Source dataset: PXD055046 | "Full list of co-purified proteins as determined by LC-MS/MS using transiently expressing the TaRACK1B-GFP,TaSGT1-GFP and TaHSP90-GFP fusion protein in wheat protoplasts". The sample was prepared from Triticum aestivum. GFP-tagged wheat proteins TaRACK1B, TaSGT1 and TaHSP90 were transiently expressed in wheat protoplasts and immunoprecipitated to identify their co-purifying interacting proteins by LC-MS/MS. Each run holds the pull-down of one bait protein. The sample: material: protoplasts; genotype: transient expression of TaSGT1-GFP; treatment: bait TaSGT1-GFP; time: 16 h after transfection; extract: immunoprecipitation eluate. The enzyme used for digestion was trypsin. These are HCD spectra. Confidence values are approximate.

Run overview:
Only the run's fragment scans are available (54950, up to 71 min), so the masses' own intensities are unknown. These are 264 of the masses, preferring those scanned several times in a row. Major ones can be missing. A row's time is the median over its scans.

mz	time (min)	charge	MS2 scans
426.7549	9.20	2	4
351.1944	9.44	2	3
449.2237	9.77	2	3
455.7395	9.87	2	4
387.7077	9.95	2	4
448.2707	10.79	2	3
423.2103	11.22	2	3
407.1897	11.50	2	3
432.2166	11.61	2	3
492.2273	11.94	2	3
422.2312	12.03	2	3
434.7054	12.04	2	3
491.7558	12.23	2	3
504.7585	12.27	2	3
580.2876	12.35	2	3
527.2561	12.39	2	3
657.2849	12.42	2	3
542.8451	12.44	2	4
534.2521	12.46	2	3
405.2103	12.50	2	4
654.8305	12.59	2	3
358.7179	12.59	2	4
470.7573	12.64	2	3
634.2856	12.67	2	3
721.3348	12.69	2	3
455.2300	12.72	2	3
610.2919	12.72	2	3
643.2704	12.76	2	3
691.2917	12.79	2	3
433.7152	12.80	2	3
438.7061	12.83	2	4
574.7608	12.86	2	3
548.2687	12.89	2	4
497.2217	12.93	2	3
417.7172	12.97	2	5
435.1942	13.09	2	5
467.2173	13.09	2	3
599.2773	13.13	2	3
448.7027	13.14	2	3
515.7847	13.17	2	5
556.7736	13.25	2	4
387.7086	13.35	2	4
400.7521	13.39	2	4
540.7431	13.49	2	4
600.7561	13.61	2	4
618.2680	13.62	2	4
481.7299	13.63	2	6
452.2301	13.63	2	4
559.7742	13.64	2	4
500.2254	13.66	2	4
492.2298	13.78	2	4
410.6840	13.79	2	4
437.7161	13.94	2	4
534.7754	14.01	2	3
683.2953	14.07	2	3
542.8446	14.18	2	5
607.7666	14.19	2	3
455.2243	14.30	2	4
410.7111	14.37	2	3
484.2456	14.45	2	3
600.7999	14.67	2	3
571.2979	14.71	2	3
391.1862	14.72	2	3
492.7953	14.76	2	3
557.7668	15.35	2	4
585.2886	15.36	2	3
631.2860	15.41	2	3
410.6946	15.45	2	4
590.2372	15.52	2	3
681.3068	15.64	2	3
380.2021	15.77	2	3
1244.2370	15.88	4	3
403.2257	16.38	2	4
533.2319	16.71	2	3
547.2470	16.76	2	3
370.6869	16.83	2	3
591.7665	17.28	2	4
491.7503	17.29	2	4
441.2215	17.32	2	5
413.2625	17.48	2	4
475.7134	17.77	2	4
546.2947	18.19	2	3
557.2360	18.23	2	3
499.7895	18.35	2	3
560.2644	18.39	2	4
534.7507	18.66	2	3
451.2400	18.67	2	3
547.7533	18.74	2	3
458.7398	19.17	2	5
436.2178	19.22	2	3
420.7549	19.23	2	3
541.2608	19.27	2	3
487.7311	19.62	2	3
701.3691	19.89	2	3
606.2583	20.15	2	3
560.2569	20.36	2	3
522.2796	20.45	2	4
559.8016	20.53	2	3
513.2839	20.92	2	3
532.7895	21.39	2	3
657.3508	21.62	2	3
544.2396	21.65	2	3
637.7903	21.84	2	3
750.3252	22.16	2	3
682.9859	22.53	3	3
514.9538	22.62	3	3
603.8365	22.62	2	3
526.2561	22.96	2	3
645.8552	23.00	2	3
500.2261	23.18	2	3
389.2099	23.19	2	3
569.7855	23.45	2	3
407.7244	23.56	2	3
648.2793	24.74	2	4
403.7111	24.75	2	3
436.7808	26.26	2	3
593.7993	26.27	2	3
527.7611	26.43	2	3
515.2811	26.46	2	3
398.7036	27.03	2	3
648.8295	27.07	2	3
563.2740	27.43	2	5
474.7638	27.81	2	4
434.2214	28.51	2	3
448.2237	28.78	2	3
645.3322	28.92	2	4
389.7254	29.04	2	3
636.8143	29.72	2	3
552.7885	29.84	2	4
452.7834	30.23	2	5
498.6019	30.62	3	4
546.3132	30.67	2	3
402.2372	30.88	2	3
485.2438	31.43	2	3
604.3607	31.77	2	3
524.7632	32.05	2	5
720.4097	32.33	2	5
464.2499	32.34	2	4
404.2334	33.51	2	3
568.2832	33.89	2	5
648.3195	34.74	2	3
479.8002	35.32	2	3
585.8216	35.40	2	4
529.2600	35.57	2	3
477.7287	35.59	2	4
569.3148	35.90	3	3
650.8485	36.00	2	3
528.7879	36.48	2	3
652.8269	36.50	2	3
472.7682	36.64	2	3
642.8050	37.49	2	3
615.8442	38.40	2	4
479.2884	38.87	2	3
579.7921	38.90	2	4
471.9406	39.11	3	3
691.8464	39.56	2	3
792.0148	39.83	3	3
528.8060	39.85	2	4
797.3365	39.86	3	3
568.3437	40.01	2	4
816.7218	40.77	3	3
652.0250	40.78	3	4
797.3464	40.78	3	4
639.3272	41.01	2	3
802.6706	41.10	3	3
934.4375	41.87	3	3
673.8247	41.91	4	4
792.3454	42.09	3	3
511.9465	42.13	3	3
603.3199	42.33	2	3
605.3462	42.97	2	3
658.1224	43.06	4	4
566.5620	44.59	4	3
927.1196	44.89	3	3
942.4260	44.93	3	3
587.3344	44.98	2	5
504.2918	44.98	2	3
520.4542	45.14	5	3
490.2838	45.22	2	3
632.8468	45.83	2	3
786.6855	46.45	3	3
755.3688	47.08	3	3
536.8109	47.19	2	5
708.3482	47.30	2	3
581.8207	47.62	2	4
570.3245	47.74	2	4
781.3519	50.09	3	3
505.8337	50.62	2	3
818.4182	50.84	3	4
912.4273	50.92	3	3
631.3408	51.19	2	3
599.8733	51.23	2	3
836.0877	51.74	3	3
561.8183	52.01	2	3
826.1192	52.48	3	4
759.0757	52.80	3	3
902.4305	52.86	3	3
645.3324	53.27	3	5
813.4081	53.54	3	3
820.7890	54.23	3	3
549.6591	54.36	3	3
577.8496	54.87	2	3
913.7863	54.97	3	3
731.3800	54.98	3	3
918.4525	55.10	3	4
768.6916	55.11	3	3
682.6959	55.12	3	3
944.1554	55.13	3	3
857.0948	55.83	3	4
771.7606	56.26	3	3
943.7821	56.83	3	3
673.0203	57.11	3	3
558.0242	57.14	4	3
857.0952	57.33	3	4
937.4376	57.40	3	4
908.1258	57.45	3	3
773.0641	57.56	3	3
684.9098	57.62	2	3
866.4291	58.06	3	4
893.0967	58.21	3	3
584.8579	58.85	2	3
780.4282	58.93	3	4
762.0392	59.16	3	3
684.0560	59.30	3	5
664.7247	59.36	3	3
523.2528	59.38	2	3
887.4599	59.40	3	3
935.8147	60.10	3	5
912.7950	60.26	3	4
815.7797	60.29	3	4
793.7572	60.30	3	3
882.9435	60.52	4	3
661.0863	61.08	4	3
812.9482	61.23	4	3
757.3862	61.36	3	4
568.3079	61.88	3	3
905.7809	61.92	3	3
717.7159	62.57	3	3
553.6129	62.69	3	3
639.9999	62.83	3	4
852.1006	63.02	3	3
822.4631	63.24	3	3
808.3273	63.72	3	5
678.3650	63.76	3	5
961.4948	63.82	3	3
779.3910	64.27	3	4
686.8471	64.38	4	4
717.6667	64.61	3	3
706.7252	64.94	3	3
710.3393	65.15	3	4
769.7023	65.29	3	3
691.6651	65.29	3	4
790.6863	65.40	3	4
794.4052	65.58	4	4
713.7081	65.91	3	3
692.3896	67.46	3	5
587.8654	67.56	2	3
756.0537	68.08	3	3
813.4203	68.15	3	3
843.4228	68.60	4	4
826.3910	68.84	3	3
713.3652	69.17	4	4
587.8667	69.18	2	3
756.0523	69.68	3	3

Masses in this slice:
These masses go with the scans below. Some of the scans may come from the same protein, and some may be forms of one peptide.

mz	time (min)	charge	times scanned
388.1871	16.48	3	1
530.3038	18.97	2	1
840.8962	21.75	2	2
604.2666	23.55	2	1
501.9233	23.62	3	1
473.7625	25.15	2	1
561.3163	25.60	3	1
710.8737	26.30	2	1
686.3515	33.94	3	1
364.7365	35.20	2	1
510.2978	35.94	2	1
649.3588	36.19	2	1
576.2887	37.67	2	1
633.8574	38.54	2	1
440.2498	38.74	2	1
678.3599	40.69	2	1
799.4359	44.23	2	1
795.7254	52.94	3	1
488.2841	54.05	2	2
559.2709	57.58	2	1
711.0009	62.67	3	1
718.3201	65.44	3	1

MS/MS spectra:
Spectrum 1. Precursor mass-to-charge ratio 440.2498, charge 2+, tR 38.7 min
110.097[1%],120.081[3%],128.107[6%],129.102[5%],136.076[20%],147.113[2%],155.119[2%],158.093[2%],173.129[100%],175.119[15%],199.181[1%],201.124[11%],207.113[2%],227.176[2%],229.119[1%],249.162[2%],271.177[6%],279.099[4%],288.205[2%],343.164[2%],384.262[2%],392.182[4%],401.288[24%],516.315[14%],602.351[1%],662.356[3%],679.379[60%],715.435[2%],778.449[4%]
Proposed peptide: TVYDILR (prob. 0.98)
From: Small ribosomal subunit protein bS16c (rps16, Q95H63)
Annotated peaks:
110.097[1%] <?>,120.081[3%] <?>,128.107[6%] <?>,129.102[5%] <?>,136.076[20%] <immonium Y>,147.113[2%] <?>,155.119[2%] <?>,158.093[2%] <y1-17>,173.129[100%] <a2>,175.119[15%] <y1>,199.181[1%] <int. IL-28>,201.124[11%] <b2>,207.113[2%] <?>,227.176[2%] <int. IL>,229.119[1%] <int. DI>,249.162[2%] <?>,271.177[6%] <y2-17>,279.099[4%] <int. YD>,288.205[2%] <y2>,343.164[2%] <?>,384.262[2%] <y3-17>,392.182[4%] <int. YDI>,401.288[24%] <y3>,516.315[14%] <y4>,602.351[1%] <?>,662.356[3%] <y5-17>,679.379[60%] <y5>,715.435[2%] <?>,778.449[4%] <y6>

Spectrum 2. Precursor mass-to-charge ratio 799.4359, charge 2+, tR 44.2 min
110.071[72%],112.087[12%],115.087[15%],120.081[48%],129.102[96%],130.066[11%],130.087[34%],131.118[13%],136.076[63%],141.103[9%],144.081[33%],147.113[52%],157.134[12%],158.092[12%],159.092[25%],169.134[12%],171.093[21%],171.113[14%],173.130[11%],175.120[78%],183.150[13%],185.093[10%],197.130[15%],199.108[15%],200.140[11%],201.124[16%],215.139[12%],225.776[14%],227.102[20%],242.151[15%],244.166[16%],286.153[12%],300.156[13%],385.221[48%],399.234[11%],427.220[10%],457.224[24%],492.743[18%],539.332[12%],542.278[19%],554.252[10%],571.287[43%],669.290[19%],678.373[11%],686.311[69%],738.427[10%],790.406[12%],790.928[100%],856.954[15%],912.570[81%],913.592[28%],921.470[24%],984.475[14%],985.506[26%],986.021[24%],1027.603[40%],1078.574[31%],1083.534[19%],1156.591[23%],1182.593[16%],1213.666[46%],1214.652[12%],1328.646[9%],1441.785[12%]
Proposed peptide: RLDADDGVAAVVLAGR (prob. 0.99)
From: Uncharacterized protein (LOC123097662, A0A3B6JIP9)
Annotated peaks:
110.071[72%] <?>,112.087[12%] <immonium R-17>,115.087[15%] <?>,120.081[48%] <?>,129.102[96%] <?>,130.066[11%] <?>,130.087[34%] <?>,131.118[13%] <?>,136.076[63%] <?>,141.103[9%] <?>,144.081[33%] <?>,147.113[52%] <?>,157.134[12%] <?>,158.092[12%] <y1-17>,159.092[25%] <?>,169.134[12%] <?>,171.093[21%] <?>,171.113[14%] <int. VA>,173.130[11%] <?>,175.120[78%] <y1>,183.150[13%] <?>,185.093[10%] <?>,197.130[15%] <?>,199.108[15%] <?>,200.140[11%] <?>,201.124[16%] <?>,215.139[12%] <?>,225.776[14%] <?>,227.102[20%] <?>,242.151[15%] <int. VAA>,244.166[16%] <?>,286.153[12%] <y3-17>,300.156[13%] <int. LDA>,385.221[48%] <b3>,399.234[11%] <y4-17>,427.220[10%] <?>,457.224[24%] <b9^2>,492.743[18%] <b10^2>,539.332[12%] <?>,542.278[19%] <b11^2>,554.252[10%] <b5-17>,571.287[43%] <b5>,669.290[19%] <b6-17>,678.373[11%] <?>,686.311[69%] <b6>,738.427[10%] <?>,790.406[12%] <?>,790.928[100%] <precursor-17^2>,856.954[15%] <?>,912.570[81%] <y10>,913.592[28%] <?>,921.470[24%] <?>,984.475[14%] <b10>,985.506[26%] <?>,986.021[24%] <?>,1027.603[40%] <y11>,1078.574[31%] <?>,1083.534[19%] <b11>,1156.591[23%] <?>,1182.593[16%] <b12>,1213.666[46%] <y13>,1214.652[12%] <?>,1328.646[9%] <?>,1441.785[12%] <y15>

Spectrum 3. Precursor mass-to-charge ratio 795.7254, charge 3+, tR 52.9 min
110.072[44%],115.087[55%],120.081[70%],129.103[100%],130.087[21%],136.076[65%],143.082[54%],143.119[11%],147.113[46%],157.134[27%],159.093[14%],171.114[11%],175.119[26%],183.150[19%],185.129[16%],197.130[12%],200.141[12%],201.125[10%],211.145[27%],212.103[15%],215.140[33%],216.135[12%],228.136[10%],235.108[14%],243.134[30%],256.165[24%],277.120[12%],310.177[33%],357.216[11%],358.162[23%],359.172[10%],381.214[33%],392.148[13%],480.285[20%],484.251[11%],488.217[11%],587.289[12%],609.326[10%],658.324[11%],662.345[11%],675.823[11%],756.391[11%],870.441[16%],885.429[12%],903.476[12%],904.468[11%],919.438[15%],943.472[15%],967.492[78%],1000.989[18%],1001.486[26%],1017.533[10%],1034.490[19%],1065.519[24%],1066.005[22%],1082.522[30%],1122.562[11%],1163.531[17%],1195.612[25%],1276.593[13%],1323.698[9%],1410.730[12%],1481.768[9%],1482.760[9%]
Proposed peptide: unknown

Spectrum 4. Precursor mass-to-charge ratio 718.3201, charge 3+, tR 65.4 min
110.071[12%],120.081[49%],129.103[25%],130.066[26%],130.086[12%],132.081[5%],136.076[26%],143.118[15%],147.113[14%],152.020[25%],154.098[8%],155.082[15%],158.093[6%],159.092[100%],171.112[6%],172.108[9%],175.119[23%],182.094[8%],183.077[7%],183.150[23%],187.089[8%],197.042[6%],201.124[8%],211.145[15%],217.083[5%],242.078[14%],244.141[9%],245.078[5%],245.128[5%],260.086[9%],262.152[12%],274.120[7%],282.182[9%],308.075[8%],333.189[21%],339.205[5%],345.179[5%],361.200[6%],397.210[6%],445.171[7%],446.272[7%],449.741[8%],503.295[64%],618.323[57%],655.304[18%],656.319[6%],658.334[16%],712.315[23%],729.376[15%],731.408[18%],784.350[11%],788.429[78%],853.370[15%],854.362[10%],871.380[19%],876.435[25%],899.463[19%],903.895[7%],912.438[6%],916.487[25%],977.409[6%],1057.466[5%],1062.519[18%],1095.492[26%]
Proposed peptide: QAFDEAISELDSLGEESYK with a sodium ion in place of a proton (+21.982 Da) (unlocalised) (prob. 0.40)
From: 14-3-3 domain-containing protein (LOC542785, A0A3B6IQI9), if the peptide is right
Annotated peaks:
110.071[12%] <?>,120.081[49%] <immonium F>,129.103[25%] <y1-18>,130.066[26%] <?>,130.086[12%] <y1-17>,132.081[5%] <?>,136.076[26%] <immonium Y>,143.118[15%] <?>,147.113[14%] <y1>,152.020[25%] <?>,154.098[8%] <?>,155.082[15%] <?>,158.093[6%] <?>,159.092[100%] <?>,171.112[6%] <?>,172.108[9%] <a2>,175.119[23%] <?>,182.094[8%] <b2-18>,183.077[7%] <b2-17>,183.150[23%] <?>,187.089[8%] <?>,197.042[6%] <?>,201.124[8%] <?>,211.145[15%] <?>,217.083[5%] <?>,242.078[14%] <?>,244.141[9%] <?>,245.078[5%] <?>,245.128[5%] <?>,260.086[9%] <?>,262.152[12%] <?>,274.120[7%] <?>,282.182[9%] <?>,308.075[8%] <?>,333.189[21%] <?>,339.205[5%] <?>,345.179[5%] <?>,361.200[6%] <?>,397.210[6%] <y3>,445.171[7%] <b4-17>,446.272[7%] <?>,449.741[8%] <?>,503.295[64%] <?>,618.323[57%] <?>,655.304[18%] <y5>,656.319[6%] <?>,658.334[16%] <?>,712.315[23%] <y6>,729.376[15%] <?>,731.408[18%] <?>,784.350[11%] <?>,788.429[78%] <?>,853.370[15%] <?>,854.362[10%] <?>,871.380[19%] <?>,876.435[25%] <?>,899.463[19%] <?>,903.895[7%] <y16^2>,912.438[6%] <y8>,916.487[25%] <?>,977.409[6%] <?>,1057.466[5%] <?>,1062.519[18%] <?>,1095.492[26%] <?>

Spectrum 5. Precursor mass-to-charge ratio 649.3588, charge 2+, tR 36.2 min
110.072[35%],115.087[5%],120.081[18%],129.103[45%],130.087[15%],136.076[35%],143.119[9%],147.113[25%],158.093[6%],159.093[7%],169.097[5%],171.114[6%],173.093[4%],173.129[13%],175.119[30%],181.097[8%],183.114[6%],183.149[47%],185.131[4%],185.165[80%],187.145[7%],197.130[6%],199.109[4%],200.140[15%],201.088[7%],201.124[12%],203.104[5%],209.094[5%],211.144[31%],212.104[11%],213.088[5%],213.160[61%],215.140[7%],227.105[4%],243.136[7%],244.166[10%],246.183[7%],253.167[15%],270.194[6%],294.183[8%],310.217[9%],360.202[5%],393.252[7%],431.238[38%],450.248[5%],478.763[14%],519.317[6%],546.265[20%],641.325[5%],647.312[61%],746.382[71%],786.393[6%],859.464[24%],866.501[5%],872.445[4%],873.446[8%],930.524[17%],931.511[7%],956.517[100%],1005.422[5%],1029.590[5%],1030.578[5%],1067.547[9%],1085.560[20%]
Proposed peptide: VLEPIVTDAGGAR (prob. 0.99)
From: Fe2OG dioxygenase domain-containing protein (CFC21_111806, A0A9R1MRE6)
Annotated peaks:
110.072[35%] <?>,115.087[5%] <?>,120.081[18%] <?>,129.103[45%] <?>,130.087[15%] <?>,136.076[35%] <?>,143.119[9%] <?>,147.113[25%] <?>,158.093[6%] <y1-17>,159.093[7%] <?>,169.097[5%] <?>,171.114[6%] <?>,173.093[4%] <?>,173.129[13%] <int. VT-28>,175.119[30%] <y1>,181.097[8%] <?>,183.114[6%] <int. VT-18>,183.149[47%] <int. PI-28>,185.131[4%] <?>,185.165[80%] <a2>,187.145[7%] <?>,197.130[6%] <?>,199.109[4%] <int. EP-28>,200.140[15%] <?>,201.088[7%] <?>,201.124[12%] <int. VT>,203.104[5%] <?>,209.094[5%] <int. EP-18>,211.144[31%] <int. PI>,212.104[11%] <?>,213.088[5%] <?>,213.160[61%] <b2>,215.140[7%] <int. LE-28>,227.105[4%] <int. EP>,243.136[7%] <int. LE>,244.166[10%] <?>,246.183[7%] <?>,253.167[15%] <?>,270.194[6%] <?>,294.183[8%] <?>,310.217[9%] <?>,360.202[5%] <y4>,393.252[7%] <?>,431.238[38%] <y5>,450.248[5%] <?>,478.763[14%] <y10^2>,519.317[6%] <?>,546.265[20%] <y6>,641.325[5%] <?>,647.312[61%] <y7>,746.382[71%] <y8>,786.393[6%] <?>,859.464[24%] <y9>,866.501[5%] <?>,872.445[4%] <?>,873.446[8%] <?>,930.524[17%] <?>,931.511[7%] <?>,956.517[100%] <y10>,1005.422[5%] <?>,1029.590[5%] <?>,1030.578[5%] <?>,1067.547[9%] <y11-18>,1085.560[20%] <y11>

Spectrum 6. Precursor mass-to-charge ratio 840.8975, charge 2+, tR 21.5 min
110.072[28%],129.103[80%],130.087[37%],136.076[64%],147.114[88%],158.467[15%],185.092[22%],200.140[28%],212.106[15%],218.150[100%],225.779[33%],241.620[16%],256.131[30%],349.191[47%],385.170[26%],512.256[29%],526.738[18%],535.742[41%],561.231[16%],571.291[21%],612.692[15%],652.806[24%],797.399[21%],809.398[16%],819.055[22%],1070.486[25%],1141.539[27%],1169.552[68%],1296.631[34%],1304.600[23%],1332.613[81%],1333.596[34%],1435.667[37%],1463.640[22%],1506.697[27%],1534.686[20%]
Proposed peptide: SPAEPTRDESVYMAK (prob. 0.99)
From: 14-3-3 domain-containing protein (LOC542785, A0A3B6IQI9)
Annotated peaks:
110.072[28%] <?>,129.103[80%] <y1-18>,130.087[37%] <y1-17>,136.076[64%] <immonium Y>,147.114[88%] <y1>,158.467[15%] <?>,185.092[22%] <b2>,200.140[28%] <y2-18>,212.106[15%] <?>,218.150[100%] <y2>,225.779[33%] <?>,241.620[16%] <?>,256.131[30%] <b3>,349.191[47%] <y3>,385.170[26%] <b4>,512.256[29%] <y4>,526.738[18%] <b10-18^2>,535.742[41%] <b10^2>,561.231[16%] <?>,571.291[21%] <?>,612.692[15%] <?>,652.806[24%] <?>,797.399[21%] <?>,809.398[16%] <y7-18>,819.055[22%] <?>,1070.486[25%] <b10>,1141.539[27%] <?>,1169.552[68%] <b11>,1296.631[34%] <y11>,1304.600[23%] <?>,1332.613[81%] <b12>,1333.596[34%] <?>,1435.667[37%] <?>,1463.640[22%] <b13>,1506.697[27%] <a14>,1534.686[20%] <b14>

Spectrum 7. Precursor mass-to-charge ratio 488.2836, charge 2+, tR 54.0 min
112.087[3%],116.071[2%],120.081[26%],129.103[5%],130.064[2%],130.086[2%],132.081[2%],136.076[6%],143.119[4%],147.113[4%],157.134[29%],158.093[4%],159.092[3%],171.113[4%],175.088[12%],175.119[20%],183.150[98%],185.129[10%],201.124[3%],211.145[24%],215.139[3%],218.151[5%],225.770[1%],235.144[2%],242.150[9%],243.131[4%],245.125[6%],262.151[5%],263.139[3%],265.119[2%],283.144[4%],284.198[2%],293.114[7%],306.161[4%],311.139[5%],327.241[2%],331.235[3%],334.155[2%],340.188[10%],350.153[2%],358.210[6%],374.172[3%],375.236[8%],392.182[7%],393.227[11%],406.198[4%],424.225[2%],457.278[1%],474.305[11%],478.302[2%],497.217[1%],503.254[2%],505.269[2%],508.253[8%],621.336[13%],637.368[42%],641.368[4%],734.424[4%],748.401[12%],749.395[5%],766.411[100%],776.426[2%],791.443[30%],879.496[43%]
Proposed peptide: ALGLLDFAR (prob. 0.99)
From: Uncharacterized protein (CFC21_098528, A0A9R1LWY1)
Annotated peaks:
112.087[3%] <immonium R-17>,116.071[2%] <?>,120.081[26%] <immonium F>,129.103[5%] <?>,130.064[2%] <?>,130.086[2%] <?>,132.081[2%] <?>,136.076[6%] <?>,143.119[4%] <?>,147.113[4%] <?>,157.134[29%] <a2>,158.093[4%] <y1-17>,159.092[3%] <?>,171.113[4%] <?>,175.088[12%] <?>,175.119[20%] <y1>,183.150[98%] <?>,185.129[10%] <b2>,201.124[3%] <?>,211.145[24%] <?>,215.139[3%] <?>,218.151[5%] <?>,225.770[1%] <?>,235.144[2%] <?>,242.150[9%] <b3>,243.131[4%] <?>,245.125[6%] <?>,262.151[5%] <?>,263.139[3%] <?>,265.119[2%] <?>,283.144[4%] <?>,284.198[2%] <int. LGL>,293.114[7%] <?>,306.161[4%] <?>,311.139[5%] <?>,327.241[2%] <?>,331.235[3%] <?>,334.155[2%] <?>,340.188[10%] <?>,350.153[2%] <?>,358.210[6%] <?>,374.172[3%] <?>,375.236[8%] <?>,392.182[7%] <?>,393.227[11%] <y3>,406.198[4%] <?>,424.225[2%] <?>,457.278[1%] <?>,474.305[11%] <?>,478.302[2%] <?>,497.217[1%] <?>,503.254[2%] <?>,505.269[2%] <?>,508.253[8%] <y4>,621.336[13%] <y5>,637.368[42%] <?>,641.368[4%] <?>,734.424[4%] <y6>,748.401[12%] <?>,749.395[5%] <?>,766.411[100%] <?>,776.426[2%] <?>,791.443[30%] <y7>,879.496[43%] <?>

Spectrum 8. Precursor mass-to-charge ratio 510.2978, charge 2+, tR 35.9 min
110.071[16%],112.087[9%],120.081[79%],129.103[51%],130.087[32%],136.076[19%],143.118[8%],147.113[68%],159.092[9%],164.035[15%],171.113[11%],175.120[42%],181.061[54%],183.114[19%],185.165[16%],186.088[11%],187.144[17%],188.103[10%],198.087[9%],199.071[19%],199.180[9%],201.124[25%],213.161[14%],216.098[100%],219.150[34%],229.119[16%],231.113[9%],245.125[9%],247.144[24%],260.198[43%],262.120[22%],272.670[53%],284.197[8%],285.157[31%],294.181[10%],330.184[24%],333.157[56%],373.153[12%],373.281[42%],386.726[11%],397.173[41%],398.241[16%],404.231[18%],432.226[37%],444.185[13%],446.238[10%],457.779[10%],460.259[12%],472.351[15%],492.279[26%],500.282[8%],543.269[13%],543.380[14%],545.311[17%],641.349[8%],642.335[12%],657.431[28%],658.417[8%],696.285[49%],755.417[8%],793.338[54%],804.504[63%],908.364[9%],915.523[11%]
Proposed peptide: SQFNAVILK (prob. 0.99)
From: Large ribosomal subunit protein uL15/eL18 domain-containing protein (CAMPLR22A2D_LOCUS963, A0A7H4LCM9)
Annotated peaks:
110.071[16%] <?>,112.087[9%] <?>,120.081[79%] <immonium F>,129.103[51%] <y1-18>,130.087[32%] <y1-17>,136.076[19%] <?>,143.118[8%] <?>,147.113[68%] <y1>,159.092[9%] <?>,164.035[15%] <?>,171.113[11%] <?>,175.120[42%] <?>,181.061[54%] <?>,183.114[19%] <?>,185.165[16%] <?>,186.088[11%] <?>,187.144[17%] <?>,188.103[10%] <a2>,198.087[9%] <b2-18>,199.071[19%] <b2-17>,199.180[9%] <?>,201.124[25%] <?>,213.161[14%] <?>,216.098[100%] <b2>,219.150[34%] <?>,229.119[16%] <?>,231.113[9%] <?>,245.125[9%] <?>,247.144[24%] <?>,260.198[43%] <y2>,262.120[22%] <?>,272.670[53%] <?>,284.197[8%] <int. AVI>,285.157[31%] <int. NAV>,294.181[10%] <?>,330.184[24%] <?>,333.157[56%] <int. FNA>,373.153[12%] <?>,373.281[42%] <y3>,386.726[11%] <?>,397.173[41%] <?>,398.241[16%] <int. NAVI>,404.231[18%] <?>,432.226[37%] <int. FNAV>,444.185[13%] <?>,446.238[10%] <?>,457.779[10%] <?>,460.259[12%] <?>,472.351[15%] <y4>,492.279[26%] <?>,500.282[8%] <?>,543.269[13%] <?>,543.380[14%] <?>,545.311[17%] <?>,641.349[8%] <?>,642.335[12%] <?>,657.431[28%] <y6>,658.417[8%] <?>,696.285[49%] <?>,755.417[8%] <?>,793.338[54%] <?>,804.504[63%] <y7>,908.364[9%] <?>,915.523[11%] <?>

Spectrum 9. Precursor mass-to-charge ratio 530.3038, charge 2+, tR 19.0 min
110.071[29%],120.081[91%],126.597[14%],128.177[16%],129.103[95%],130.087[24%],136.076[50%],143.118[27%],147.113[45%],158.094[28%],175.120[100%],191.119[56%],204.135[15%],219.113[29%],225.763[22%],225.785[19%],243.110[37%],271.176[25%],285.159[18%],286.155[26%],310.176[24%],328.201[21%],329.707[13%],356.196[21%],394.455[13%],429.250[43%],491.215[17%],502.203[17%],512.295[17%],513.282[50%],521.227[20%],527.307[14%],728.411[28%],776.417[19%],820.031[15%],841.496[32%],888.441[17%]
Proposed peptide: not identified

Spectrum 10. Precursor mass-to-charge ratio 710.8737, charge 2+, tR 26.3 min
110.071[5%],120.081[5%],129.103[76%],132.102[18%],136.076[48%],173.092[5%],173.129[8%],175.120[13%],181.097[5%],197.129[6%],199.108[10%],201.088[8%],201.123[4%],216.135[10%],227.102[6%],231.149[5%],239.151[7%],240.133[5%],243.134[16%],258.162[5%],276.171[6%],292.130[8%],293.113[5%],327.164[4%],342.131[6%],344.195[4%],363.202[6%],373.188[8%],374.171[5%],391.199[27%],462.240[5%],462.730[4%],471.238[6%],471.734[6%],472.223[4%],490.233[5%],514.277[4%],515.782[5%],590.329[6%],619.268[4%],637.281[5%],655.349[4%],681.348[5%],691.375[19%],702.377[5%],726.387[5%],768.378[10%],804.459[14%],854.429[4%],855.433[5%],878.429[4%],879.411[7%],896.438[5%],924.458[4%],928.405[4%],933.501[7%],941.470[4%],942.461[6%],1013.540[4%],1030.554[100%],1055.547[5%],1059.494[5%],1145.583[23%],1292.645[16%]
Proposed peptide: KFDPEITSTQVR (prob. 0.99)
From: DCD domain-containing protein (CFC21_101916, A0A9R1N4I3)
Annotated peaks:
110.071[5%] <?>,120.081[5%] <immonium F>,129.103[76%] <?>,132.102[18%] <?>,136.076[48%] <?>,173.092[5%] <?>,173.129[8%] <?>,175.120[13%] <y1>,181.097[5%] <?>,197.129[6%] <?>,199.108[10%] <int. PE-28>,201.088[8%] <?>,201.123[4%] <?>,216.135[10%] <?>,227.102[6%] <int. PE>,231.149[5%] <?>,239.151[7%] <?>,240.133[5%] <?>,243.134[16%] <int. EI>,258.162[5%] <b2-18>,276.171[6%] <b2>,292.130[8%] <?>,293.113[5%] <?>,327.164[4%] <?>,342.131[6%] <int. DPE>,344.195[4%] <?>,363.202[6%] <a3>,373.188[8%] <b3-18>,374.171[5%] <b3-17>,391.199[27%] <b3>,462.240[5%] <?>,462.730[4%] <?>,471.238[6%] <?>,471.734[6%] <?>,472.223[4%] <?>,490.233[5%] <?>,514.277[4%] <?>,515.782[5%] <y9^2>,590.329[6%] <y5>,619.268[4%] <?>,637.281[5%] <?>,655.349[4%] <?>,681.348[5%] <?>,691.375[19%] <y6>,702.377[5%] <?>,726.387[5%] <?>,768.378[10%] <?>,804.459[14%] <y7>,854.429[4%] <?>,855.433[5%] <?>,878.429[4%] <?>,879.411[7%] <?>,896.438[5%] <?>,924.458[4%] <?>,928.405[4%] <?>,933.501[7%] <y8>,941.470[4%] <?>,942.461[6%] <?>,1013.540[4%] <?>,1030.554[100%] <y9>,1055.547[5%] <?>,1059.494[5%] <?>,1145.583[23%] <y10>,1292.645[16%] <y11>

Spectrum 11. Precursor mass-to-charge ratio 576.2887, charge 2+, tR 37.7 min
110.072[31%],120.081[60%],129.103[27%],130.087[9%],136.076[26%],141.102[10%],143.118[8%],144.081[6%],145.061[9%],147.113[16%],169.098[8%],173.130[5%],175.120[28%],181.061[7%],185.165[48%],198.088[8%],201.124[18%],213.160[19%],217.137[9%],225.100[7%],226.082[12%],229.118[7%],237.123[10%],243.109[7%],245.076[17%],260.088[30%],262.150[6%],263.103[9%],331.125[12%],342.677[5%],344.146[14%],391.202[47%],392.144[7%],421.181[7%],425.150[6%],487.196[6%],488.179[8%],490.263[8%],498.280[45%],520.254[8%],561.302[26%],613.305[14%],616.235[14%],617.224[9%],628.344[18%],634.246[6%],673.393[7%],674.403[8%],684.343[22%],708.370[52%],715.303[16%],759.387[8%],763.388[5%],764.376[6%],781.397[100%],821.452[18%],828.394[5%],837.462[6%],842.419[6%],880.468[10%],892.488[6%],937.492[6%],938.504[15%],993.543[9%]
Proposed peptide: SGDALFASVER (prob. 0.99)
From: Trafficking protein particle complex subunit (CAMPLR22A2D_LOCUS1326, A0A9R1EQY6)
Annotated peaks:
110.072[31%] <?>,120.081[60%] <immonium F>,129.103[27%] <?>,130.087[9%] <?>,136.076[26%] <?>,141.102[10%] <?>,143.118[8%] <?>,144.081[6%] <?>,145.061[9%] <b2>,147.113[16%] <?>,169.098[8%] <?>,173.130[5%] <?>,175.120[28%] <y1>,181.061[7%] <?>,185.165[48%] <?>,198.088[8%] <?>,201.124[18%] <?>,213.160[19%] <?>,217.137[9%] <?>,225.100[7%] <?>,226.082[12%] <?>,229.118[7%] <?>,237.123[10%] <?>,243.109[7%] <?>,245.076[17%] <?>,260.088[30%] <b3>,262.150[6%] <?>,263.103[9%] <?>,331.125[12%] <b4>,342.677[5%] <?>,344.146[14%] <?>,391.202[47%] <?>,392.144[7%] <?>,421.181[7%] <?>,425.150[6%] <?>,487.196[6%] <?>,488.179[8%] <?>,490.263[8%] <y4>,498.280[45%] <?>,520.254[8%] <?>,561.302[26%] <y5>,613.305[14%] <?>,616.235[14%] <?>,617.224[9%] <?>,628.344[18%] <?>,634.246[6%] <?>,673.393[7%] <?>,674.403[8%] <?>,684.343[22%] <?>,708.370[52%] <y6>,715.303[16%] <?>,759.387[8%] <?>,763.388[5%] <?>,764.376[6%] <?>,781.397[100%] <?>,821.452[18%] <y7>,828.394[5%] <?>,837.462[6%] <?>,842.419[6%] <?>,880.468[10%] <?>,892.488[6%] <y8>,937.492[6%] <?>,938.504[15%] <?>,993.543[9%] <?>
Apparently also in the isolation window: QNFDEVLVPADHVSR [z=3] - b2 243.109, y2 262.150, y4 498.280, y5 613.305, b5 634.246, y6 684.343, y7 781.397, y8 880.468, y9 993.543

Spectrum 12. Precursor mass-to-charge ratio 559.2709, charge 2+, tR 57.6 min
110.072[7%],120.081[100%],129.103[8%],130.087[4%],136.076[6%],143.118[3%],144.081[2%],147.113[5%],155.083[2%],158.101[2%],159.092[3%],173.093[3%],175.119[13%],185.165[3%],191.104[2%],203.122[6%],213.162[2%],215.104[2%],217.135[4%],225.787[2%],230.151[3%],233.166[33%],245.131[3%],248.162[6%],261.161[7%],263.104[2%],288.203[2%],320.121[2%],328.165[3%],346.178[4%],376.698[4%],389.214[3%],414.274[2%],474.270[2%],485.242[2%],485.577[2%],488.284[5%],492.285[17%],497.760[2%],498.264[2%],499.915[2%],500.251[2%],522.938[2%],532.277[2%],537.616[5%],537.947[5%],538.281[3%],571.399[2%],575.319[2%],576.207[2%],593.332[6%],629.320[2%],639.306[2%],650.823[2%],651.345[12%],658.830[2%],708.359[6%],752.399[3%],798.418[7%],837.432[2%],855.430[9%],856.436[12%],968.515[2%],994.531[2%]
Proposed peptide: no peptide assigned
Seems to contain ions of: FLFDTPFTK [z=2] - y1 147.113, y2 248.162, b2 261.161, y4 492.285, y5 593.332, y6 708.359, y7 855.430, y8 968.515

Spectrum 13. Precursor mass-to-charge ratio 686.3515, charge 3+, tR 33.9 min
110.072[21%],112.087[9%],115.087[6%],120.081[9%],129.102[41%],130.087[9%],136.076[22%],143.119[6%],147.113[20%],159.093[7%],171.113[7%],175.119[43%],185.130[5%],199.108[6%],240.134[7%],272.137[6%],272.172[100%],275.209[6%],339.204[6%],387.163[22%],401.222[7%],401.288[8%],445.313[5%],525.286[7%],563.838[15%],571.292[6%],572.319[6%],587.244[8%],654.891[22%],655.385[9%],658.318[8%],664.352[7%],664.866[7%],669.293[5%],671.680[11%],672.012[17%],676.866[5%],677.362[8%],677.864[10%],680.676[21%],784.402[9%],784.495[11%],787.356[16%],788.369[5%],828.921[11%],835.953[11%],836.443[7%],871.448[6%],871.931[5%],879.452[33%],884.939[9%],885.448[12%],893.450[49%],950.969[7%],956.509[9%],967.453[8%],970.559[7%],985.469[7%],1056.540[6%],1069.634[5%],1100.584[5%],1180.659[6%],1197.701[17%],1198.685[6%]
Proposed peptide: RDDIADTPTVATPFREPR (prob. 0.99)
From: Transcription elongation factor SPT5 (CFC21_108099, A0A9R1MHI2)
Annotated peaks:
110.072[21%] <?>,112.087[9%] <immonium R-17>,115.087[6%] <?>,120.081[9%] <immonium F>,129.102[41%] <?>,130.087[9%] <?>,136.076[22%] <?>,143.119[6%] <int. VA-28>,147.113[20%] <?>,159.093[7%] <?>,171.113[7%] <int. VA>,175.119[43%] <y1>,185.130[5%] <int. IA>,199.108[6%] <int. TP>,240.134[7%] <?>,272.137[6%] <b2>,272.172[100%] <y2>,275.209[6%] <?>,339.204[6%] <?>,387.163[22%] <b3>,401.222[7%] <y3>,401.288[8%] <?>,445.313[5%] <?>,525.286[7%] <?>,563.838[15%] <?>,571.292[6%] <b5>,572.319[6%] <?>,587.244[8%] <?>,654.891[22%] <?>,655.385[9%] <?>,658.318[8%] <?>,664.352[7%] <?>,664.866[7%] <?>,669.293[5%] <b6-17>,671.680[11%] <?>,672.012[17%] <?>,676.866[5%] <?>,677.362[8%] <y12-18^2>,677.864[10%] <y12-17^2>,680.676[21%] <precursor-17^3>,784.402[9%] <y6-17>,784.495[11%] <?>,787.356[16%] <b7>,788.369[5%] <?>,828.921[11%] <b15^2>,835.953[11%] <y15^2>,836.443[7%] <?>,871.448[6%] <?>,871.931[5%] <?>,879.452[33%] <?>,884.939[9%] <b16-17^2>,885.448[12%] <y7-17>,893.450[49%] <b16^2>,950.969[7%] <y17^2>,956.509[9%] <y8-17>,967.453[8%] <b9-18>,970.559[7%] <?>,985.469[7%] <b9>,1056.540[6%] <?>,1069.634[5%] <?>,1100.584[5%] <?>,1180.659[6%] <?>,1197.701[17%] <?>,1198.685[6%] <?>

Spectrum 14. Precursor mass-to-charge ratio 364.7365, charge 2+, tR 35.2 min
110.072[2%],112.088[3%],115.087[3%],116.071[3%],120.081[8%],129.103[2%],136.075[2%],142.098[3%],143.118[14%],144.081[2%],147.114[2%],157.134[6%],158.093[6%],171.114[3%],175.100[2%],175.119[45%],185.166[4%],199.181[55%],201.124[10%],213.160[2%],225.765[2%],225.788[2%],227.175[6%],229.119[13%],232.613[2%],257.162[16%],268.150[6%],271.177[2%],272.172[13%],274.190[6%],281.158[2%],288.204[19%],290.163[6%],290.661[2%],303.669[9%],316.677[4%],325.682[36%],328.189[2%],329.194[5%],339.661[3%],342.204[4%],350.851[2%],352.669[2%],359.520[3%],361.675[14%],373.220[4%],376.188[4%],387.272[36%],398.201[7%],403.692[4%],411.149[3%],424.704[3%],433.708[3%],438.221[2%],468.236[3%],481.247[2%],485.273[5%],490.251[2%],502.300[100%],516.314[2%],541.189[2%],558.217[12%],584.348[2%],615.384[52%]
Proposed peptide: unassigned

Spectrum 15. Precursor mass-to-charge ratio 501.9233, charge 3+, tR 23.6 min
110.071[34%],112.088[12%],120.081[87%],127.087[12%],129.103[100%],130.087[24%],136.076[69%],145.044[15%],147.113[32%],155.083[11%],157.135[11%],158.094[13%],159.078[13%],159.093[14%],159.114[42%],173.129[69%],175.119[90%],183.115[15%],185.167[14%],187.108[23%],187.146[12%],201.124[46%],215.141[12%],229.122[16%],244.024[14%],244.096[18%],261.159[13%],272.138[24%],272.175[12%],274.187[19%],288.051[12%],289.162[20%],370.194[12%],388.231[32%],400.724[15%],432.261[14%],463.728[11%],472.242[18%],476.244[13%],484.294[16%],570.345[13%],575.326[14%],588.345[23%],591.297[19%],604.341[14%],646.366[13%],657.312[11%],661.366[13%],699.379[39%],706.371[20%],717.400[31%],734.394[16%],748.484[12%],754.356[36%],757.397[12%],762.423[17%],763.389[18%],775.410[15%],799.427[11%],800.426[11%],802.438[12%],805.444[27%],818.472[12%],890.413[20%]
Proposed peptide: no peptide assigned

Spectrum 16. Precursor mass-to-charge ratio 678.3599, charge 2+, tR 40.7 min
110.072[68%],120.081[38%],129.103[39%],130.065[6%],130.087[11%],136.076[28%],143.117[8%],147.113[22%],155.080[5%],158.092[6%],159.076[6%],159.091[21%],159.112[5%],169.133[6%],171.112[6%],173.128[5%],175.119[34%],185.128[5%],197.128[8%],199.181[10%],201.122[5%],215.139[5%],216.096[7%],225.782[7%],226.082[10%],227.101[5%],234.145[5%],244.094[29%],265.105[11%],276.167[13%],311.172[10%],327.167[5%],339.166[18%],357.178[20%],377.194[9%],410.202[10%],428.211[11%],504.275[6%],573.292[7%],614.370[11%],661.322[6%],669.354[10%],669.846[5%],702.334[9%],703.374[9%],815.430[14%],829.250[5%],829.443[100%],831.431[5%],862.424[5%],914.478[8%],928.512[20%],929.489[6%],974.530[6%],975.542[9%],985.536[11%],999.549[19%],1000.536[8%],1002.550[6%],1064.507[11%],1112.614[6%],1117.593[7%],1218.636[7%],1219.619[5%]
Proposed peptide: ENLAVPVEVETR (prob. 0.99)
From: nicotinate-nucleotide diphosphorylase (carboxylating) (CFC21_067341, A0A9R1H8J2)
Annotated peaks:
110.072[68%] <?>,120.081[38%] <?>,129.103[39%] <?>,130.065[6%] <?>,130.087[11%] <?>,136.076[28%] <?>,143.117[8%] <?>,147.113[22%] <?>,155.080[5%] <?>,158.092[6%] <y1-17>,159.076[6%] <?>,159.091[21%] <?>,159.112[5%] <?>,169.133[6%] <?>,171.112[6%] <?>,173.128[5%] <?>,175.119[34%] <y1>,185.128[5%] <?>,197.128[8%] <?>,199.181[10%] <?>,201.122[5%] <?>,215.139[5%] <?>,216.096[7%] <a2>,225.782[7%] <?>,226.082[10%] <b2-18>,227.101[5%] <?>,234.145[5%] <?>,244.094[29%] <b2>,265.105[11%] <?>,276.167[13%] <y2>,311.172[10%] <?>,327.167[5%] <?>,339.166[18%] <b3-18>,357.178[20%] <b3>,377.194[9%] <?>,410.202[10%] <b4-18>,428.211[11%] <b4>,504.275[6%] <y4>,573.292[7%] <?>,614.370[11%] <?>,661.322[6%] <?>,669.354[10%] <precursor-18^2>,669.846[5%] <precursor-17^2>,702.334[9%] <?>,703.374[9%] <?>,815.430[14%] <?>,829.250[5%] <?>,829.443[100%] <y7>,831.431[5%] <?>,862.424[5%] <?>,914.478[8%] <?>,928.512[20%] <y8>,929.489[6%] <?>,974.530[6%] <?>,975.542[9%] <?>,985.536[11%] <?>,999.549[19%] <y9>,1000.536[8%] <?>,1002.550[6%] <?>,1064.507[11%] <?>,1112.614[6%] <?>,1117.593[7%] <?>,1218.636[7%] <?>,1219.619[5%] <?>

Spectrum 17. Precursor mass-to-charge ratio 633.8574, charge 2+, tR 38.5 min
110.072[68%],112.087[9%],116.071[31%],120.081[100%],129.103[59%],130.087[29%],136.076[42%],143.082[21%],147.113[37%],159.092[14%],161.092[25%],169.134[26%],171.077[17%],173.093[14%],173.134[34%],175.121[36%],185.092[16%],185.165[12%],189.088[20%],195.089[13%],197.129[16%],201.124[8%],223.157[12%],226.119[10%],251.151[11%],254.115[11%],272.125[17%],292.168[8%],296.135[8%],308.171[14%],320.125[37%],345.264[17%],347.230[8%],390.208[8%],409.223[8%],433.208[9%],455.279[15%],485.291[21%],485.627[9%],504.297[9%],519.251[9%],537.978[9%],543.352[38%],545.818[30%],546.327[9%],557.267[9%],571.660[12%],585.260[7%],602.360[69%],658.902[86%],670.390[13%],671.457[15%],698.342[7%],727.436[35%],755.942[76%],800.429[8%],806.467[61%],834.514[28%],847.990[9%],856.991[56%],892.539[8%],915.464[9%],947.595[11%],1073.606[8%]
Proposed peptide: DGFLYKPVSIK (prob. 0.99)
From: Transcription elongation factor SPT5 (CFC21_108099, A0A9R1MHI2)
Annotated peaks:
110.072[68%] <?>,112.087[9%] <?>,116.071[31%] <?>,120.081[100%] <immonium F>,129.103[59%] <y1-18>,130.087[29%] <y1-17>,136.076[42%] <immonium Y>,143.082[21%] <?>,147.113[37%] <y1>,159.092[14%] <?>,161.092[25%] <?>,169.134[26%] <?>,171.077[17%] <?>,173.093[14%] <?>,173.134[34%] <?>,175.121[36%] <?>,185.092[16%] <?>,185.165[12%] <?>,189.088[20%] <?>,195.089[13%] <?>,197.129[16%] <?>,201.124[8%] <?>,223.157[12%] <?>,226.119[10%] <?>,251.151[11%] <?>,254.115[11%] <?>,272.125[17%] <?>,292.168[8%] <?>,296.135[8%] <?>,308.171[14%] <?>,320.125[37%] <b3>,345.264[17%] <?>,347.230[8%] <y3>,390.208[8%] <?>,409.223[8%] <?>,433.208[9%] <b4>,455.279[15%] <?>,485.291[21%] <?>,485.627[9%] <?>,504.297[9%] <?>,519.251[9%] <?>,537.978[9%] <?>,543.352[38%] <y5>,545.818[30%] <?>,546.327[9%] <?>,557.267[9%] <?>,571.660[12%] <?>,585.260[7%] <?>,602.360[69%] <?>,658.902[86%] <?>,670.390[13%] <?>,671.457[15%] <?>,698.342[7%] <?>,727.436[35%] <?>,755.942[76%] <?>,800.429[8%] <?>,806.467[61%] <?>,834.514[28%] <y7>,847.990[9%] <?>,856.991[56%] <?>,892.539[8%] <?>,915.464[9%] <?>,947.595[11%] <y8>,1073.606[8%] <?>

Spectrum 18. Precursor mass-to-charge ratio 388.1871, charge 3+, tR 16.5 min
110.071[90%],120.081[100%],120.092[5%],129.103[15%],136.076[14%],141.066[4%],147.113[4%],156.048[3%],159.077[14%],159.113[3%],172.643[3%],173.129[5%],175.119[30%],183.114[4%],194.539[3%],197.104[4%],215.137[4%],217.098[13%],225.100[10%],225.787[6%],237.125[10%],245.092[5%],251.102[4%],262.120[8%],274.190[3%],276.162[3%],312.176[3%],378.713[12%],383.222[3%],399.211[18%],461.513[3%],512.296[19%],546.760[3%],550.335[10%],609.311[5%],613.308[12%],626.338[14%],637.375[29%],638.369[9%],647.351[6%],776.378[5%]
Proposed peptide: not identified

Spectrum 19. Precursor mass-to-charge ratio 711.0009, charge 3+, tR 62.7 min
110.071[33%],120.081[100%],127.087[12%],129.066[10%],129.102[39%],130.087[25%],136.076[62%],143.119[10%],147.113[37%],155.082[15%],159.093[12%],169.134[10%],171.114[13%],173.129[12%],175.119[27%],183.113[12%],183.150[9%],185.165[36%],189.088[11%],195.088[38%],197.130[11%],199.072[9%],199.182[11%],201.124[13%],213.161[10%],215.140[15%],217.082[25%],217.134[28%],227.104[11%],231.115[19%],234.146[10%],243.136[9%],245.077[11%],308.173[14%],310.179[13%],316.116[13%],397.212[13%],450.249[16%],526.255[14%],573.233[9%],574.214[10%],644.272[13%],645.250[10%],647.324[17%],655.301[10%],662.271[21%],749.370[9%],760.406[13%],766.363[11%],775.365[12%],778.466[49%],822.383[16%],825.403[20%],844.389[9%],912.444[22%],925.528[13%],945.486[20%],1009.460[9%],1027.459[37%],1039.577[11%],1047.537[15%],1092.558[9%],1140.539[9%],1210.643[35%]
Proposed peptide: QAFDEAISELDSLGEESYK (prob. 0.90)
From: 14-3-3 domain-containing protein (LOC542785, A0A3B6IQI9)
Annotated peaks:
110.071[33%] <?>,120.081[100%] <immonium F>,127.087[12%] <?>,129.066[10%] <?>,129.102[39%] <y1-18>,130.087[25%] <y1-17>,136.076[62%] <immonium Y>,143.119[10%] <?>,147.113[37%] <y1>,155.082[15%] <?>,159.093[12%] <?>,169.134[10%] <?>,171.114[13%] <?>,173.129[12%] <?>,175.119[27%] <?>,183.113[12%] <?>,183.150[9%] <?>,185.165[36%] <?>,189.088[11%] <?>,195.088[38%] <?>,197.130[11%] <?>,199.072[9%] <?>,199.182[11%] <?>,201.124[13%] <?>,213.161[10%] <?>,215.140[15%] <?>,217.082[25%] <?>,217.134[28%] <?>,227.104[11%] <?>,231.115[19%] <?>,234.146[10%] <?>,243.136[9%] <?>,245.077[11%] <?>,308.173[14%] <?>,310.179[13%] <y2>,316.116[13%] <int. DEA>,397.212[13%] <y3>,450.249[16%] <?>,526.255[14%] <y4>,573.233[9%] <b5-18>,574.214[10%] <b5-17>,644.272[13%] <b6-18>,645.250[10%] <b6-17>,647.324[17%] <?>,655.301[10%] <y5>,662.271[21%] <b6>,749.370[9%] <?>,760.406[13%] <?>,766.363[11%] <?>,775.365[12%] <b7>,778.466[49%] <?>,822.383[16%] <?>,825.403[20%] <y7>,844.389[9%] <b8-18>,912.444[22%] <y8>,925.528[13%] <?>,945.486[20%] <?>,1009.460[9%] <y9-18>,1027.459[37%] <y9>,1039.577[11%] <?>,1047.537[15%] <?>,1092.558[9%] <?>,1140.539[9%] <y10>,1210.643[35%] <?>

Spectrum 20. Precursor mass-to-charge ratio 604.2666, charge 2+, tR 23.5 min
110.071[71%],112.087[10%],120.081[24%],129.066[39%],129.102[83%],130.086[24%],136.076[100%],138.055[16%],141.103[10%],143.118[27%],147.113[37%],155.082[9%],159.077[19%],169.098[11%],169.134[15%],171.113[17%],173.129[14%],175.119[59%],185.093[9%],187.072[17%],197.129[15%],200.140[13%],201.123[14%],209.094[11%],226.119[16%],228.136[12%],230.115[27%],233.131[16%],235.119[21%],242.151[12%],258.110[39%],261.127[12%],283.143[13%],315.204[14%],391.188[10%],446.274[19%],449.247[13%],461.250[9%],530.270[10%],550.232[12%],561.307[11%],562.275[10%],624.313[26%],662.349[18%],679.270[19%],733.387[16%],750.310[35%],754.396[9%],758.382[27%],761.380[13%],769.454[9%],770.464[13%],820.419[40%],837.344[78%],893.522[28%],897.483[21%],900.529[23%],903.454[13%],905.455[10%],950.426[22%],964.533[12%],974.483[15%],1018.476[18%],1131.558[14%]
Proposed peptide: AGELSAEEMDR (prob. 0.99)
From: Uncharacterized protein (CAMPLR22A2D_LOCUS5093, A0A7H4LPC2)
Annotated peaks:
110.071[71%] <?>,112.087[10%] <immonium R-17>,120.081[24%] <?>,129.066[39%] <b2>,129.102[83%] <?>,130.086[24%] <?>,136.076[100%] <?>,138.055[16%] <?>,141.103[10%] <?>,143.118[27%] <?>,147.113[37%] <?>,155.082[9%] <?>,159.077[19%] <?>,169.098[11%] <?>,169.134[15%] <?>,171.113[17%] <?>,173.129[14%] <?>,175.119[59%] <y1>,185.093[9%] <?>,187.072[17%] <?>,197.129[15%] <?>,200.140[13%] <?>,201.123[14%] <?>,209.094[11%] <?>,226.119[16%] <?>,228.136[12%] <?>,230.115[27%] <a3>,233.131[16%] <?>,235.119[21%] <?>,242.151[12%] <?>,258.110[39%] <b3>,261.127[12%] <?>,283.143[13%] <?>,315.204[14%] <?>,391.188[10%] <?>,446.274[19%] <?>,449.247[13%] <?>,461.250[9%] <?>,530.270[10%] <?>,550.232[12%] <y4>,561.307[11%] <?>,562.275[10%] <?>,624.313[26%] <?>,662.349[18%] <?>,679.270[19%] <y5>,733.387[16%] <?>,750.310[35%] <y6>,754.396[9%] <?>,758.382[27%] <?>,761.380[13%] <?>,769.454[9%] <?>,770.464[13%] <?>,820.419[40%] <?>,837.344[78%] <y7>,893.522[28%] <?>,897.483[21%] <?>,900.529[23%] <?>,903.454[13%] <?>,905.455[10%] <?>,950.426[22%] <y8>,964.533[12%] <?>,974.483[15%] <?>,1018.476[18%] <?>,1131.558[14%] <?>
Apparently also in the isolation window: M[+15.9949]LSPHVLGEAHYNTAR [z=3] - b2 261.127, y4 461.250, y5 624.313, y9 1018.476, y10 1131.558

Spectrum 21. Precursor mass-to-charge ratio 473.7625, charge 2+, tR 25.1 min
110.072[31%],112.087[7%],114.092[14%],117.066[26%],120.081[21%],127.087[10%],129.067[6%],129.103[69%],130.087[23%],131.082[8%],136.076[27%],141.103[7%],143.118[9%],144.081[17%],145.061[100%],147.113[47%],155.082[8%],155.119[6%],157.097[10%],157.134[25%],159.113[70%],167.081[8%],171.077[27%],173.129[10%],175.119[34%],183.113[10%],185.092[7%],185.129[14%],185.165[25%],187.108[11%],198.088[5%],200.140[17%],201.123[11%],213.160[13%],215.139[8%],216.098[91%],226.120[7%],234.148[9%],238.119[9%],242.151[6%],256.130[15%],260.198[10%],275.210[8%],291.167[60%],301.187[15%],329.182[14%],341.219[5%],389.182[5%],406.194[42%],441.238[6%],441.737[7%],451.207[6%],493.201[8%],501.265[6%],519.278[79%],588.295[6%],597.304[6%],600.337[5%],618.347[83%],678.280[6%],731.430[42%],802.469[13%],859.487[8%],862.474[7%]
Proposed peptide: SGAVDELKK (prob. 0.75); else SVAAVEDKK (prob. 0.05)
Another sequence also explains some of the peaks.
From: C2 domain-containing protein (A0A3B6LQB1), if the peptide is right
Annotated peaks (top candidate):
110.072[31%] <?>,112.087[7%] <?>,114.092[14%] <?>,117.066[26%] <a2>,120.081[21%] <?>,127.087[10%] <?>,129.067[6%] <?>,129.103[69%] <y1-18>,130.087[23%] <y1-17>,131.082[8%] <?>,136.076[27%] <?>,141.103[7%] <?>,143.118[9%] <?>,144.081[17%] <?>,145.061[100%] <b2>,147.113[47%] <y1>,155.082[8%] <?>,155.119[6%] <?>,157.097[10%] <?>,157.134[25%] <?>,159.113[70%] <?>,167.081[8%] <?>,171.077[27%] <?>,173.129[10%] <?>,175.119[34%] <?>,183.113[10%] <?>,185.092[7%] <?>,185.129[14%] <?>,185.165[25%] <?>,187.108[11%] <?>,198.088[5%] <b3-18>,200.140[17%] <?>,201.123[11%] <?>,213.160[13%] <?>,215.139[8%] <?>,216.098[91%] <b3>,226.120[7%] <?>,234.148[9%] <?>,238.119[9%] <?>,242.151[6%] <?>,256.130[15%] <?>,260.198[10%] <?>,275.210[8%] <y2>,291.167[60%] <?>,301.187[15%] <?>,329.182[14%] <?>,341.219[5%] <?>,389.182[5%] <?>,406.194[42%] <?>,441.238[6%] <?>,441.737[7%] <?>,451.207[6%] <?>,493.201[8%] <?>,501.265[6%] <?>,519.278[79%] <?>,588.295[6%] <?>,597.304[6%] <?>,600.337[5%] <?>,618.347[83%] <?>,678.280[6%] <?>,731.430[42%] <y6>,802.469[13%] <y7>,859.487[8%] <y8>,862.474[7%] <?>

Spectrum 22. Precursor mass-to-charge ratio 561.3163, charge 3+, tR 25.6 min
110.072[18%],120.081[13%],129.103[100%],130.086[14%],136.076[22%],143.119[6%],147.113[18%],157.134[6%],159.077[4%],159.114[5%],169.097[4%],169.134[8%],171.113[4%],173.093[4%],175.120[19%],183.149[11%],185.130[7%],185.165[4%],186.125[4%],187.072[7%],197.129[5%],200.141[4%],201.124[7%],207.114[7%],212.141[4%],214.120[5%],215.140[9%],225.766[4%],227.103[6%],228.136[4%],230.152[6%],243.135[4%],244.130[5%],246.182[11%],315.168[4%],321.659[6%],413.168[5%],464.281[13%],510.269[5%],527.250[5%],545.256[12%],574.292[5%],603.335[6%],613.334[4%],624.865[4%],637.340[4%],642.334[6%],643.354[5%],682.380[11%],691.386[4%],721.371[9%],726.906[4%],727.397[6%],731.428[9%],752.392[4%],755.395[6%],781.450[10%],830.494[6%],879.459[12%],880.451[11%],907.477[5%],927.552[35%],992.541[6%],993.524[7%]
Proposed peptide: no peptide assigned

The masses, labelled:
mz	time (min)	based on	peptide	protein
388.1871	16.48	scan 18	unknown	-
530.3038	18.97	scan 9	unknown	-
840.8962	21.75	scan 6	SPAEPTRDESVYMAK	14-3-3 domain-containing protein (A0A3B6IQI9)
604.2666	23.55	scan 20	AGELSAEEMDR	Uncharacterized protein (A0A7H4LPC2)
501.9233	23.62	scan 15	unknown	-
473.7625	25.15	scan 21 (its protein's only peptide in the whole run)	SGAVDELKK (uncertain)	C2 domain-containing protein (A0A3B6LQB1), if the peptide is right (rests on one peptide)
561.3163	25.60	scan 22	unknown	-
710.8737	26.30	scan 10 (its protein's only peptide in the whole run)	KFDPEITSTQVR	DCD domain-containing protein (A0A9R1N4I3) (rests on one peptide)
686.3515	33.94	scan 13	RDDIADTPTVATPFREPR	Transcription elongation factor SPT5 (A0A9R1MHI2)
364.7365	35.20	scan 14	unknown	-
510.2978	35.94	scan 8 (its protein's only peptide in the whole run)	SQFNAVILK	Large ribosomal subunit protein uL15/eL18 domain-containing protein (A0A7H4LCM9) (rests on one peptide)
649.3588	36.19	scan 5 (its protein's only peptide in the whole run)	VLEPIVTDAGGAR	Fe2OG dioxygenase domain-containing protein (A0A9R1MRE6) (rests on one peptide)
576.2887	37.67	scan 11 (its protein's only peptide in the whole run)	SGDALFASVER	Trafficking protein particle complex subunit (A0A9R1EQY6) (rests on one peptide)
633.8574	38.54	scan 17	DGFLYKPVSIK	Transcription elongation factor SPT5 (A0A9R1MHI2)
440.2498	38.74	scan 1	TVYDILR	rps16
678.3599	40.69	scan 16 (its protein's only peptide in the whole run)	ENLAVPVEVETR	nicotinate-nucleotide diphosphorylase (carboxylating) (A0A9R1H8J2) (rests on one peptide)
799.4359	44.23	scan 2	RLDADDGVAAVVLAGR	Uncharacterized protein (A0A3B6JIP9)
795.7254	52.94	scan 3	unknown	-
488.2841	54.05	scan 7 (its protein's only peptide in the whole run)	ALGLLDFAR	Uncharacterized protein (A0A9R1LWY1) (rests on one peptide)
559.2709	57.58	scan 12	unknown	-
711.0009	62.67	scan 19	QAFDEAISELDSLGEESYK	14-3-3 domain-containing protein (A0A3B6IQI9)
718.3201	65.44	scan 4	QAFDEAISELDSLGEESYK with a sodium ion in place of a proton (+21.982 Da); the site is not settled (only a guess)	14-3-3 domain-containing protein (A0A3B6IQI9), if the peptide is right

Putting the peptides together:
- Scans 6 and 19: 2 peptides of 14-3-3 domain-containing protein (LOC542785, A0A3B6IQI9). These scans cover residues 2-16 and 207-225 of its 273 residues. Scan 4 may belong here too.
- Scans 13 and 17: 2 peptides of Transcription elongation factor SPT5 (CFC21_108099, A0A9R1MHI2). These scans cover residues 384-394 and 768-785 of its 1052 residues.